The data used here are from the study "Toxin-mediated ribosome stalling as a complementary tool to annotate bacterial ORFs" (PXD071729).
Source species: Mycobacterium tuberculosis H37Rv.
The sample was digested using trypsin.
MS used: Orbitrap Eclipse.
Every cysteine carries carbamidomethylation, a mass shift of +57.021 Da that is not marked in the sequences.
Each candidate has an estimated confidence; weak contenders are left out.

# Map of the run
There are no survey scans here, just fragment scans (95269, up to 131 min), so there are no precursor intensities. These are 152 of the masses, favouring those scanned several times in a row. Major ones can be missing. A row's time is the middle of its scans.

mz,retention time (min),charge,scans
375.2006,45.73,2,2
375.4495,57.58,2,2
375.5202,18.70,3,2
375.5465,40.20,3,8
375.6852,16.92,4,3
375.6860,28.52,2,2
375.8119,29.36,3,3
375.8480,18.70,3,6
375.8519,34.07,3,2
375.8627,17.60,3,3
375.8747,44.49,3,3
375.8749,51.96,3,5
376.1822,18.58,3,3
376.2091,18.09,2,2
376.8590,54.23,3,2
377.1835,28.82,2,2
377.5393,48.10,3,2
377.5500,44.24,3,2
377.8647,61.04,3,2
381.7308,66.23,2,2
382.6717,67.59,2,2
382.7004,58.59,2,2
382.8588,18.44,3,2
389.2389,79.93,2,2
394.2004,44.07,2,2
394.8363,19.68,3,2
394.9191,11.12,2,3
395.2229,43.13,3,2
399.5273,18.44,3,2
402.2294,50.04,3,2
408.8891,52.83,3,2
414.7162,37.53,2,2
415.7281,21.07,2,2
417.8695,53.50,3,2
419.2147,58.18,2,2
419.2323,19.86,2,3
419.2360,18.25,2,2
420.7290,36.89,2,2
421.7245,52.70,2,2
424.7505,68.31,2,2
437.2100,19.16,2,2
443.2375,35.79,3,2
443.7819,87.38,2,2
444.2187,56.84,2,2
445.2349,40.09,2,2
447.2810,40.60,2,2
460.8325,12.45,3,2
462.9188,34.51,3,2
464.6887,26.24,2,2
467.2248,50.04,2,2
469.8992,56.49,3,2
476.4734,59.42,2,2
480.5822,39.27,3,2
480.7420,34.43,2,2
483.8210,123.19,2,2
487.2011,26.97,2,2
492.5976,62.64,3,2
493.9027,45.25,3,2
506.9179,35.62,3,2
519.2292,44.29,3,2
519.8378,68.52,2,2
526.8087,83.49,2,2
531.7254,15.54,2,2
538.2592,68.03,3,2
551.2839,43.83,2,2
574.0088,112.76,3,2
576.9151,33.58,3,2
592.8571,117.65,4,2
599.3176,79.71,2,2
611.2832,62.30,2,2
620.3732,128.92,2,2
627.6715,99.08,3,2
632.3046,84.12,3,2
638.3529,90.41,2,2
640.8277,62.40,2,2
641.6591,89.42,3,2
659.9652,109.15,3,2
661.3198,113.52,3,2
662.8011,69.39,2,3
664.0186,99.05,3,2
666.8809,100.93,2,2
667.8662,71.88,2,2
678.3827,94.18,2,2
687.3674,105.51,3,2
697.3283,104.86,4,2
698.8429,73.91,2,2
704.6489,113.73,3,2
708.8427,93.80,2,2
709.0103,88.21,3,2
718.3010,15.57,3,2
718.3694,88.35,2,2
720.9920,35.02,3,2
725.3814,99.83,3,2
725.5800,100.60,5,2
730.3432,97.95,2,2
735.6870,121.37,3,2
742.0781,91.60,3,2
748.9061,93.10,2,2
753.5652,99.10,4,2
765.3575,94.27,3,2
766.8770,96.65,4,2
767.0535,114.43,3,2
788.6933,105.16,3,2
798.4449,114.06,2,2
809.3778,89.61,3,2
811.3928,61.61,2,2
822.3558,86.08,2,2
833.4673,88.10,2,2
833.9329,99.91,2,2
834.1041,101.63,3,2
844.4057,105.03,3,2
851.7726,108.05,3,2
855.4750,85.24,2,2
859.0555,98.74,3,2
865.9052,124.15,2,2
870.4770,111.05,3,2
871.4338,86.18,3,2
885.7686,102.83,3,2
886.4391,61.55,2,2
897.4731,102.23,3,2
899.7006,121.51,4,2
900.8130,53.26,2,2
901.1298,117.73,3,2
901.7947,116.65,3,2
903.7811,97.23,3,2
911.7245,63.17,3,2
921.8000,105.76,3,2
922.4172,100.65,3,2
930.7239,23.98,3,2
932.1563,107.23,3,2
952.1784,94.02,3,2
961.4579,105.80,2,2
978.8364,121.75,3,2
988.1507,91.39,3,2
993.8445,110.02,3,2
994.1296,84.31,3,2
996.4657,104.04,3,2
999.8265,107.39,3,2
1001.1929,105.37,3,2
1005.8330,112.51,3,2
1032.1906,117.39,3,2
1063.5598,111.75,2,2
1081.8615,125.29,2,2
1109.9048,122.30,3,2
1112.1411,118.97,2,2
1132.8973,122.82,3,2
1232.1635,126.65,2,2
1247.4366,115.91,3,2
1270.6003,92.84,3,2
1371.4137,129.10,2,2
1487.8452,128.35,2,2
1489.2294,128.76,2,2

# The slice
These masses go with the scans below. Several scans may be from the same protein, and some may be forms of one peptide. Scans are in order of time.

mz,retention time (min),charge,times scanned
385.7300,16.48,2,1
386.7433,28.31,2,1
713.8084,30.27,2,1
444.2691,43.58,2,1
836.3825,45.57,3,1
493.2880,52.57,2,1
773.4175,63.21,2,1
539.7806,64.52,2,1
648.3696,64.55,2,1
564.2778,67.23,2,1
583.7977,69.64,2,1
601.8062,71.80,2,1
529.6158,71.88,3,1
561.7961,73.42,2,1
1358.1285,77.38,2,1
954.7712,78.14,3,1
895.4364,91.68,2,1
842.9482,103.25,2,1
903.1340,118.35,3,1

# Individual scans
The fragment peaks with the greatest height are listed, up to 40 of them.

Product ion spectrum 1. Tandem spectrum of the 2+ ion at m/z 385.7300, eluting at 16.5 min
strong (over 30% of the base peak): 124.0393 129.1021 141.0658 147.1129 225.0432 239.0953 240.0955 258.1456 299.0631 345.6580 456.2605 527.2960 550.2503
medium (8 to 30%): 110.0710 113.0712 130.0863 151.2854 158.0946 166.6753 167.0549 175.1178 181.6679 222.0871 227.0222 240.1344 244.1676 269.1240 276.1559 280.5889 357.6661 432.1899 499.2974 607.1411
Plausible peptides: {"RVAEAPK": "70%"}
Source protein: Deoxyguanosinetriphosphate triphosphohydrolase-like protein (dgt, P9WNY7), if the peptide is right
Assignments: 147.1129 y1, 244.1676 y2, 258.1456 y5^2, 456.2605 b4, 527.2960 b5, 129.1021 y1-H2O, 130.0863 y1-NH3, 499.2974 a5

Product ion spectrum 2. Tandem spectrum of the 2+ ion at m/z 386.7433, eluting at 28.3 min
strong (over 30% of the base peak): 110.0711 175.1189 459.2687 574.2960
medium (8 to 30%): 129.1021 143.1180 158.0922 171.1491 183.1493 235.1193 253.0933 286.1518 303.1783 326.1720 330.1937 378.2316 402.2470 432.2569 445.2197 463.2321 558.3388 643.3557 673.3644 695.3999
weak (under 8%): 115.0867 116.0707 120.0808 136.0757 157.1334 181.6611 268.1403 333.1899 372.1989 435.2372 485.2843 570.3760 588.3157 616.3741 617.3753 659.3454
Plausible peptides: {"RILSAGR": "50%"}
Assignments: 175.1189 y1, 303.1783 y3, 616.3741 y6, 158.0922 y1-NH3, 286.1518 y3-NH3, 372.1989 y4-H2O, 485.2843 y5-H2O, 378.2316 precursor-NH3^2
Probably mixed in: HPIDHVGVQR, charge 3, m/z 386.54; its peaks: 235.1193 b2, 402.2470 y3, 459.2687 y4, 463.2321 b4, 558.3388 y5, 695.3999 y6

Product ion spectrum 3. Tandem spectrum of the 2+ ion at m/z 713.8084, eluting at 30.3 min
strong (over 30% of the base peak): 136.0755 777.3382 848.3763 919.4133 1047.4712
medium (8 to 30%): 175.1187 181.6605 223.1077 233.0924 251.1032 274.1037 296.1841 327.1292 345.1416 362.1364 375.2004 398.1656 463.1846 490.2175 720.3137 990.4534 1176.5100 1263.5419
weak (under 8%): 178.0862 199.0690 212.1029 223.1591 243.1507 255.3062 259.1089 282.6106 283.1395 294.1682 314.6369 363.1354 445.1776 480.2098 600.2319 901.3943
Plausible peptides: {"YSEGAAAGTEDAER": "99%"}
Source protein: ESX-1 secretion-associated protein EspA (espA, P9WJE1)
Assignments: 175.1187 y1, 375.2004 y3, 490.2175 y4, 720.3137 y6, 777.3382 y7, 848.3763 y8, 919.4133 y9, 990.4534 y10, 1047.4712 y11, 1176.5100 y12, 1263.5419 y13, 251.1032 b2, 901.3943 y9-H2O, 233.0924 b2-H2O, 362.1364 b3-H2O, 223.1077 a2, 274.1037 int SEG, 345.1416 int SEGA, 136.0755 imm Y

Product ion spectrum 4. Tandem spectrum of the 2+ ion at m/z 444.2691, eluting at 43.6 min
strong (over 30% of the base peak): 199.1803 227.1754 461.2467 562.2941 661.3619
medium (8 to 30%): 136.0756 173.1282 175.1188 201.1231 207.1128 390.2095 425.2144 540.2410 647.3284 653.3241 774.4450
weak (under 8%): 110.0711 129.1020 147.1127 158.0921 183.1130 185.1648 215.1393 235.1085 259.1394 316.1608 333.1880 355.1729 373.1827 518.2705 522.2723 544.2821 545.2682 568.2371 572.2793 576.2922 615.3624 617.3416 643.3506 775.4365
Plausible peptides: {"LLVTAGGTR": "99%"}
Source protein: Coenzyme A biosynthesis bifunctional protein CoaBC (coaBC, P9WNZ1)
Assignments: 175.1188 y1, 333.1880 y3, 390.2095 y4, 461.2467 y5, 562.2941 y6, 661.3619 y7, 774.4450 y8, 227.1754 b2, 158.0921 y1-NH3, 259.1394 y2-NH3, 316.1608 y3-NH3, 373.1827 y4-NH3, 544.2821 y6-H2O, 545.2682 y6-NH3, 643.3506 y7-H2O, 199.1803 a2, 173.1282 int VT-CO, 183.1130 int VT-H2O, 201.1231 int VT

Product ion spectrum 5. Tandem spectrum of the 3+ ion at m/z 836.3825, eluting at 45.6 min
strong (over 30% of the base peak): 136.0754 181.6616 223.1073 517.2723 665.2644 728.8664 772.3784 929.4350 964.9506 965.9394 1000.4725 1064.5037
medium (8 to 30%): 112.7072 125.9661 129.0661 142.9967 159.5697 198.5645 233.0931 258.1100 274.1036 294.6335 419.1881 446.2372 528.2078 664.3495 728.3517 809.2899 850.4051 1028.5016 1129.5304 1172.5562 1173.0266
Plausible peptides: {"YSEGAAAGTEDAERAPVEADAGGGQK": "90%"}
Source protein: ESX-1 secretion-associated protein EspA (espA, P9WJE1)
Assignments: 446.2372 y5, 517.2723 y6, 1028.5016 y11, 850.4051 y17^2, 929.4350 y19^2, 964.9506 y20^2, 1000.4725 y21^2, 1064.5037 y23^2, 1172.5562 y25^2, 233.0931 b2-H2O, 223.1073 a2, 129.0661 int GA, 258.1100 int EGA, 274.1036 int SEG, 136.0754 imm Y

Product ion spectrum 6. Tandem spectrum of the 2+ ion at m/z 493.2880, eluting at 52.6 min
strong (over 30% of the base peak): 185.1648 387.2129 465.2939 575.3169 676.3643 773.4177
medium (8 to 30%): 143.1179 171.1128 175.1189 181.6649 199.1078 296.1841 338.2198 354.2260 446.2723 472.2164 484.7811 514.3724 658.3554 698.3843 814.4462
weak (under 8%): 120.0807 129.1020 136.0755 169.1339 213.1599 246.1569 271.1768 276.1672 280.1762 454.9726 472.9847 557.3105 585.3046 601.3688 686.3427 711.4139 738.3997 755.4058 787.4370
Plausible peptides: {"VIPTESALR": "99%"}
Source protein: Coenzyme A biosynthesis bifunctional protein CoaBC (coaBC, P9WNZ1)
Assignments: 175.1189 y1, 446.2723 y4, 575.3169 y5, 676.3643 y6, 773.4177 y7, 387.2129 y7^2, 213.1599 b2, 271.1768 y2-NH3, 557.3105 y5-H2O, 658.3554 y6-H2O, 755.4058 y7-H2O, 185.1648 a2, 484.7811 precursor-NH3^2, 171.1128 int PT-CO, 199.1078 int PT

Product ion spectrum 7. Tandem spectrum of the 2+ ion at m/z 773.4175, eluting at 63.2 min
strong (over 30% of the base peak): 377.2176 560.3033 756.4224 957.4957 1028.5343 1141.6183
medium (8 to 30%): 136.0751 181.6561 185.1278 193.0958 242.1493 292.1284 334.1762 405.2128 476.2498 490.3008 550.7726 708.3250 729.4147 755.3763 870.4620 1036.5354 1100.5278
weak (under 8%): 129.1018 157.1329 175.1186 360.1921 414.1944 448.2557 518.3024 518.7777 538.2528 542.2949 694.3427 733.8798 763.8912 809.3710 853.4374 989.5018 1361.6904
Plausible peptides: {"LAGYIASNPVPSTGAK": "99%"}
Source protein: Uncharacterized membrane protein Rv3835 (Rv3835, P9WKW5)
Assignments: 560.3033 y6, 756.4224 y8, 870.4620 y9, 957.4957 y10, 1028.5343 y11, 1141.6183 y12, 1361.6904 y14, 185.1278 b2, 242.1493 b3, 405.2128 b4, 518.3024 b5, 129.1018 y1-H2O, 542.2949 y6-H2O, 853.4374 y9-NH3, 157.1329 a2, 377.2176 a4, 490.3008 a5, 292.1284 int AGY, 334.1762 int GYI, 414.1944 int PSTGA, 136.0751 imm Y

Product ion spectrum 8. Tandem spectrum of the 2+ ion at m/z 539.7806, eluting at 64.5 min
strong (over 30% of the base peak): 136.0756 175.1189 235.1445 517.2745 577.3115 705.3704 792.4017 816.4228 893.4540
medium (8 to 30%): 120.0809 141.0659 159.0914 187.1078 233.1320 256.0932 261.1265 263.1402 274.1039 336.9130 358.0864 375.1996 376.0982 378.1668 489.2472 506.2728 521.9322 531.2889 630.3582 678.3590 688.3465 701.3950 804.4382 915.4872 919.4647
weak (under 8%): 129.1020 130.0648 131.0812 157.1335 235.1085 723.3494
Plausible peptides: {"YVDALGGIDR": "99%"}
Source protein: Linear primary-alkylsulfatase (Rv3762c, O69728)
Assignments: 175.1189 y1, 517.2745 y5, 630.3582 y6, 701.3950 y7, 816.4228 y8, 915.4872 y9, 263.1402 b2, 378.1668 b3, 235.1445 a2, 136.0756 imm Y
Probably mixed in: WTNFGVAER, charge 2, m/z 540.27; its peaks: 375.1996 y3, 531.2889 y5, 678.3590 y6, 792.4017 y7, 893.4540 y8

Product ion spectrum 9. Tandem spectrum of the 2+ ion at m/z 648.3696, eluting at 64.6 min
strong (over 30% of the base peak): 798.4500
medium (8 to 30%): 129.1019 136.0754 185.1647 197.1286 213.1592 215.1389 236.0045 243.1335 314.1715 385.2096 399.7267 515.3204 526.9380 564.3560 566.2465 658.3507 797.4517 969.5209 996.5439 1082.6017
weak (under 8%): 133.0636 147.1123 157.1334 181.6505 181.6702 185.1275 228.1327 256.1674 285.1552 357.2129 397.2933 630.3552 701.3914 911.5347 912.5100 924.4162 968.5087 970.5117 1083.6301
Plausible peptides: {"LEAALPPTATGVR": "90%"}
Source protein: GTP cyclohydrolase 1 type 2 homolog (Rv2230c, P9WFM1)
Assignments: 701.3914 y7, 798.4500 y8, 399.7267 y8^2, 911.5347 y9, 243.1335 b2, 314.1715 b3, 385.2096 b4, 215.1389 a2, 357.2129 a4, 256.1674 int AAL

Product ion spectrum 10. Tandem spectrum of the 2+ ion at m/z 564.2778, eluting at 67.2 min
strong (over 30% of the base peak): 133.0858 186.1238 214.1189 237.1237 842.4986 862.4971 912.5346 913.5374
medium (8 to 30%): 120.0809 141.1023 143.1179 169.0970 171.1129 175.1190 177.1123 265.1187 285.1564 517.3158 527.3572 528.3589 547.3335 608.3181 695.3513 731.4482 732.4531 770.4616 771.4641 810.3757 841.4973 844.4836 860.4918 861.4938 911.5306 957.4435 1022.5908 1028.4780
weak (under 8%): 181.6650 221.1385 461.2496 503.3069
Plausible peptides: {"VAFDSFTNAR": "99%"}
Source protein: Possible lipid transfer protein or keto acyl-CoA thiolase Ltp4 (ltp4, O53567)
Assignments: 175.1190 y1, 461.2496 y4, 608.3181 y5, 695.3513 y6, 810.3757 y7, 957.4435 y8, 1028.4780 y9, 171.1129 b2, 143.1179 a2, 120.0809 imm F

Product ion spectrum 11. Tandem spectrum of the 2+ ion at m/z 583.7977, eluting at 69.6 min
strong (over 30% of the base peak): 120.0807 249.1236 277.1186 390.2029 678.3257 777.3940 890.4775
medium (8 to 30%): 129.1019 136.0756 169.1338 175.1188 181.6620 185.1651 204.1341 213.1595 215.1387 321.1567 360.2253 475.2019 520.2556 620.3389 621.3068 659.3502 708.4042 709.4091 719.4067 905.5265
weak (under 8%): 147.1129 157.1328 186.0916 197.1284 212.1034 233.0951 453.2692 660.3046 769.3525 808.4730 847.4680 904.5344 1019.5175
Plausible peptides: {"FELVGTCGVGK": "99%"}
Source protein: UDP-N-acetylmuramate--L-alanine ligase (murC, P9WJL7)
Assignments: 147.1129 y1, 204.1341 y2, 360.2253 y4, 520.2556 y5, 621.3068 y6, 678.3257 y7, 777.3940 y8, 890.4775 y9, 1019.5175 y10, 277.1186 b2, 390.2029 b3, 129.1019 y1-H2O, 249.1236 a2, 185.1651 int LV-CO, 213.1595 int LV, 120.0807 imm F

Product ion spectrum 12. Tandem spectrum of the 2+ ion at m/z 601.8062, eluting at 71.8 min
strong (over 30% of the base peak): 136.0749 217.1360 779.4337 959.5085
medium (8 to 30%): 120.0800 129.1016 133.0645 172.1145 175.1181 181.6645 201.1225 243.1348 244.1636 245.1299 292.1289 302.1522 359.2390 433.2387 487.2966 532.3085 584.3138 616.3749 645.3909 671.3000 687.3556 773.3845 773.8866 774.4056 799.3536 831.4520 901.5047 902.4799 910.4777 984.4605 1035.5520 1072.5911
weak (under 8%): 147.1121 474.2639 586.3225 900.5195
Plausible peptides: {"AGYMYGTVLAR via the M+1 peak": "99%"}
Source protein: Linear primary-alkylsulfatase (Rv3762c, O69728)
Assignments: 175.1181 y1, 359.2390 y3, 616.3749 y6, 779.4337 y7, 910.4777 y8, 292.1289 b3, 136.0749 imm Y

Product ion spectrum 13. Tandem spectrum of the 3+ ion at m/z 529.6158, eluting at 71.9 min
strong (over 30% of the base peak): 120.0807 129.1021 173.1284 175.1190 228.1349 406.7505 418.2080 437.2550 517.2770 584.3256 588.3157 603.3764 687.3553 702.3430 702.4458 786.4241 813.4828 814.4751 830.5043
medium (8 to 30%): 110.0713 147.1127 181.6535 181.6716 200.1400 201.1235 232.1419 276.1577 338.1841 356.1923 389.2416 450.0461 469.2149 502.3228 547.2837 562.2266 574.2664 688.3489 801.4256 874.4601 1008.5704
Plausible peptides: {"KGCDLLVVNAVGEGR": "99%"}
Source protein: Coenzyme A biosynthesis bifunctional protein CoaBC (coaBC, P9WNZ1)
Assignments: 175.1190 y1, 232.1419 y2, 418.2080 y4, 517.2770 y5, 588.3157 y6, 801.4256 y8, 574.2664 b5, 687.3553 b6, 786.4241 b7
Probably mixed in: AGVQVTLLEK, charge 2, m/z 529.32; its peaks: 147.1127 y1, 228.1349 b3, 276.1577 y2, 356.1923 b4, 389.2416 y3, 603.3764 y5, 702.4458 y6, 830.5043 y7

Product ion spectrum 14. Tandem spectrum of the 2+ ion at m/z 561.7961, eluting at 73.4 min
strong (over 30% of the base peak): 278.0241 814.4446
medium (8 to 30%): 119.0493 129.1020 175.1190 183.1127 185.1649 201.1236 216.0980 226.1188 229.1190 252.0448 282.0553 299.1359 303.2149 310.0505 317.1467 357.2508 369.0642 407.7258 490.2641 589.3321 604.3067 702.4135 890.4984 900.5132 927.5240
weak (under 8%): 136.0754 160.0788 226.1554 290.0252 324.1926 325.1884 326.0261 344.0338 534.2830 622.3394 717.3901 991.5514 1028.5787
Plausible peptides: {"MTDAYLAPLK": "90%"}
Source protein: Uncharacterized membrane protein Rv3835 (Rv3835, P9WKW5)
Assignments: 357.2508 y3, 890.4984 y8, 991.5514 y9, 129.1020 y1-H2O, 136.0754 imm Y
Probably mixed in: EVIVTNTLPIGEDKR, charge 3, m/z 561.98; its peaks: 175.1190 y1, 229.1190 b2, 303.2149 y2, 604.3067 y5, 717.3901 y6, 814.4446 y7, 927.5240 y8, 1028.5787 y9

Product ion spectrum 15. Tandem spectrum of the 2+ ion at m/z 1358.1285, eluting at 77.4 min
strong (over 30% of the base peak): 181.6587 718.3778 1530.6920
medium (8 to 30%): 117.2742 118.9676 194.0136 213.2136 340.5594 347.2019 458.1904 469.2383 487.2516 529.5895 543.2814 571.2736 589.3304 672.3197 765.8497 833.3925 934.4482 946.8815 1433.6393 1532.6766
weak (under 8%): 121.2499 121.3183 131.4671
Plausible peptides: {"ADIDGVTGSAGLQPGPSEETDEELTAR": "90%"}
Source protein: ECF RNA polymerase sigma factor SigH (sigH, P9WGH9)
Assignments: 347.2019 y3, 589.3304 y5, 718.3778 y6, 833.3925 y7, 934.4482 y8, 1433.6393 y13, 1530.6920 y14, 765.8497 y14^2, 571.2736 b6, 672.3197 b7, 543.2814 a6

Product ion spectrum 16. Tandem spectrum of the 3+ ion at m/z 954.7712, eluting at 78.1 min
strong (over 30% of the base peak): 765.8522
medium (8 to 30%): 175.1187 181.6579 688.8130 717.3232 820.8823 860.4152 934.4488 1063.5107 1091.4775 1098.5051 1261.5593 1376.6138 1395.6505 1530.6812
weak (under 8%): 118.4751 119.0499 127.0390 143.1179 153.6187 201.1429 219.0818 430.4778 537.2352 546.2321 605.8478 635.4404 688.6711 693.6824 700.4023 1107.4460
Relative to scan 15, the neutral mass is about 147.05 Da heavier. The peaks in common include scan 15's y8, y14 and y14^2.
Plausible peptides: {"M[Oxidation]ADIDGVTGSAGLQPGPSEETDEELTAR": "90%"}
Source protein: ECF RNA polymerase sigma factor SigH (sigH, P9WGH9)
Assignments: 175.1187 y1, 934.4488 y8, 1063.5107 y9, 1376.6138 y12, 688.8130 y12^2, 717.3232 y13^2, 1530.6812 y14, 765.8522 y14^2, 219.0818 b2, 1091.4775 b12, 1261.5593 y11-H2O, 820.8823 y15-H2O^2

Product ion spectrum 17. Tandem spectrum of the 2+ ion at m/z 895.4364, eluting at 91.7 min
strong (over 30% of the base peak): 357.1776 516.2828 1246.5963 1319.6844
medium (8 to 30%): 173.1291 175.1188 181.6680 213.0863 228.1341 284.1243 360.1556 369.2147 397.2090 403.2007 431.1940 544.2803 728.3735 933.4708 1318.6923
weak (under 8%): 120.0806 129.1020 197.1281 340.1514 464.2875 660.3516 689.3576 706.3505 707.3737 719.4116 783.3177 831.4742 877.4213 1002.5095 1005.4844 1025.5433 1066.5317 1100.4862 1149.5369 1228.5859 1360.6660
Plausible peptides: {"FPDALPSEPEQDGFIK": "99%"}
Source protein: Uncharacterized membrane protein Rv3835 (Rv3835, P9WKW5)
Assignments: 464.2875 y4, 707.3737 y6, 933.4708 y8, 1149.5369 y10, 1246.5963 y11, 360.1556 b3, 431.1940 b4, 544.2803 b5, 129.1020 y1-H2O, 689.3576 y6-H2O, 1228.5859 y11-H2O, 403.2007 a4, 516.2828 a5, 284.1243 int PDA, 369.2147 int ALPS, 397.2090 int PDAL, 120.0806 imm F

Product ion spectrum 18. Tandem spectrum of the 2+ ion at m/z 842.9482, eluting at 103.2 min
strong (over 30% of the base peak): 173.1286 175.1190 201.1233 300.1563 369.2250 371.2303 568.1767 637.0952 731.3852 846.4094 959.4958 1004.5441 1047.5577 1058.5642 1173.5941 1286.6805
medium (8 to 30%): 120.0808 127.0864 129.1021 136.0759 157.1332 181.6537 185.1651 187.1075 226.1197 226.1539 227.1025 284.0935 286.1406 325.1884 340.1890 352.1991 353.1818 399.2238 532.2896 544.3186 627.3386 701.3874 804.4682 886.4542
Plausible peptides: {"LADVIDVLDQAYPPR": "99%"}
Source protein: GTP cyclohydrolase 1 type 2 homolog (Rv2230c, P9WFM1)
Assignments: 175.1190 y1, 369.2250 y3, 532.2896 y4, 731.3852 y6, 846.4094 y7, 959.4958 y8, 1058.5642 y9, 1173.5941 y10, 1286.6805 y11, 300.1563 b3, 399.2238 b4, 627.3386 b6, 352.1991 y3-NH3, 157.1332 a2, 371.2303 a4, 286.1406 int ADV, 136.0759 imm Y

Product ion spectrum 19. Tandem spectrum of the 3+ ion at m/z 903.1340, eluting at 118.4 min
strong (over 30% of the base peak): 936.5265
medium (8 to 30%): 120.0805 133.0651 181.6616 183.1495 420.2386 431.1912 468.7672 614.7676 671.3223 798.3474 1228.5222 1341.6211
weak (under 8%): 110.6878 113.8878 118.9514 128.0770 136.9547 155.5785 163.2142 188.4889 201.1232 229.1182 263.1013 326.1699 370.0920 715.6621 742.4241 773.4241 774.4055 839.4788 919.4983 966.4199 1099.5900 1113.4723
Plausible peptides: {"AAHPYEEPAFDIFALVPPPVGSGLGR": "90%"}
Source protein: GTP cyclohydrolase 1 type 2 homolog (Rv2230c, P9WFM1)
Assignments: 742.4241 y8, 839.4788 y9, 420.2386 y9^2, 936.5265 y10, 468.7672 y10^2, 798.3474 b7, 966.4199 b9, 1228.5222 b11, 614.7676 b11^2, 1341.6211 b12, 671.3223 b12^2, 919.4983 y10-NH3, 201.1232 int DI-CO, 229.1182 int DI, 263.1013 int FD, 431.1912 int PAFD, 120.0805 imm F

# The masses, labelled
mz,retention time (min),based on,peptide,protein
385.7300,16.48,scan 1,RVAEAPK (uncertain),"dgt, if the peptide is right"
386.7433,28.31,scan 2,RILSAGR (uncertain),-
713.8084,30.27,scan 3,YSEGAAAGTEDAER,espA
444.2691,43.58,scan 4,LLVTAGGTR,coaBC
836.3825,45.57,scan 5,YSEGAAAGTEDAERAPVEADAGGGQK,espA
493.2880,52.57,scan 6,VIPTESALR,coaBC
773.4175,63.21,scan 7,LAGYIASNPVPSTGAK,Rv3835
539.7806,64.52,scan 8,YVDALGGIDR,Linear primary-alkylsulfatase (O69728)
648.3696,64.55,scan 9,LEAALPPTATGVR,Rv2230c
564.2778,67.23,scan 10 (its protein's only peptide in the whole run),VAFDSFTNAR,ltp4 (rests on one peptide)
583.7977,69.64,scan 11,FELVGTCGVGK,murC
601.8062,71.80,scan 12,AGYMYGTVLAR via the M+1 peak,Linear primary-alkylsulfatase (O69728)
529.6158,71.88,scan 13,KGCDLLVVNAVGEGR,coaBC
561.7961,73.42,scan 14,MTDAYLAPLK,Rv3835
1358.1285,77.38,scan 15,ADIDGVTGSAGLQPGPSEETDEELTAR,sigH
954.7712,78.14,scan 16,M[Oxidation]ADIDGVTGSAGLQPGPSEETDEELTAR,sigH
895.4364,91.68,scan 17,FPDALPSEPEQDGFIK,Rv3835
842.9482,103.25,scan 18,LADVIDVLDQAYPPR,Rv2230c
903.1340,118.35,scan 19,AAHPYEEPAFDIFALVPPPVGSGLGR,Rv2230c

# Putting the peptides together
- Scans 3 and 5: 2 peptides of ESX-1 secretion-associated protein EspA (espA, P9WJE1). These scans cover residues 360-385 of its 392 residues.
- Scans 4, 6 and 13: 3 peptides of Coenzyme A biosynthesis bifunctional protein CoaBC (coaBC, P9WNZ1). These scans cover residues 40-48, 196-204 and 358-372 of its 418 residues.
- Scans 7, 14 and 17: 3 peptides of Uncharacterized membrane protein Rv3835 (Rv3835, P9WKW5). These scans cover residues 72-87, 265-280 and 286-295 of its 449 residues.
- Scans 8 and 12: 2 peptides of Linear primary-alkylsulfatase (Rv3762c, O69728). These scans cover residues 199-209 and 422-431 of its 626 residues.
- Scans 9, 18 and 19: 3 peptides of GTP cyclohydrolase 1 type 2 homolog (Rv2230c, P9WFM1). These scans cover residues 5-19, 219-244 and 261-273 of its 379 residues.
- Scans 15 and 16: 2 peptides of ECF RNA polymerase sigma factor SigH (sigH, P9WGH9). These scans cover residues 1-28 of its 216 residues.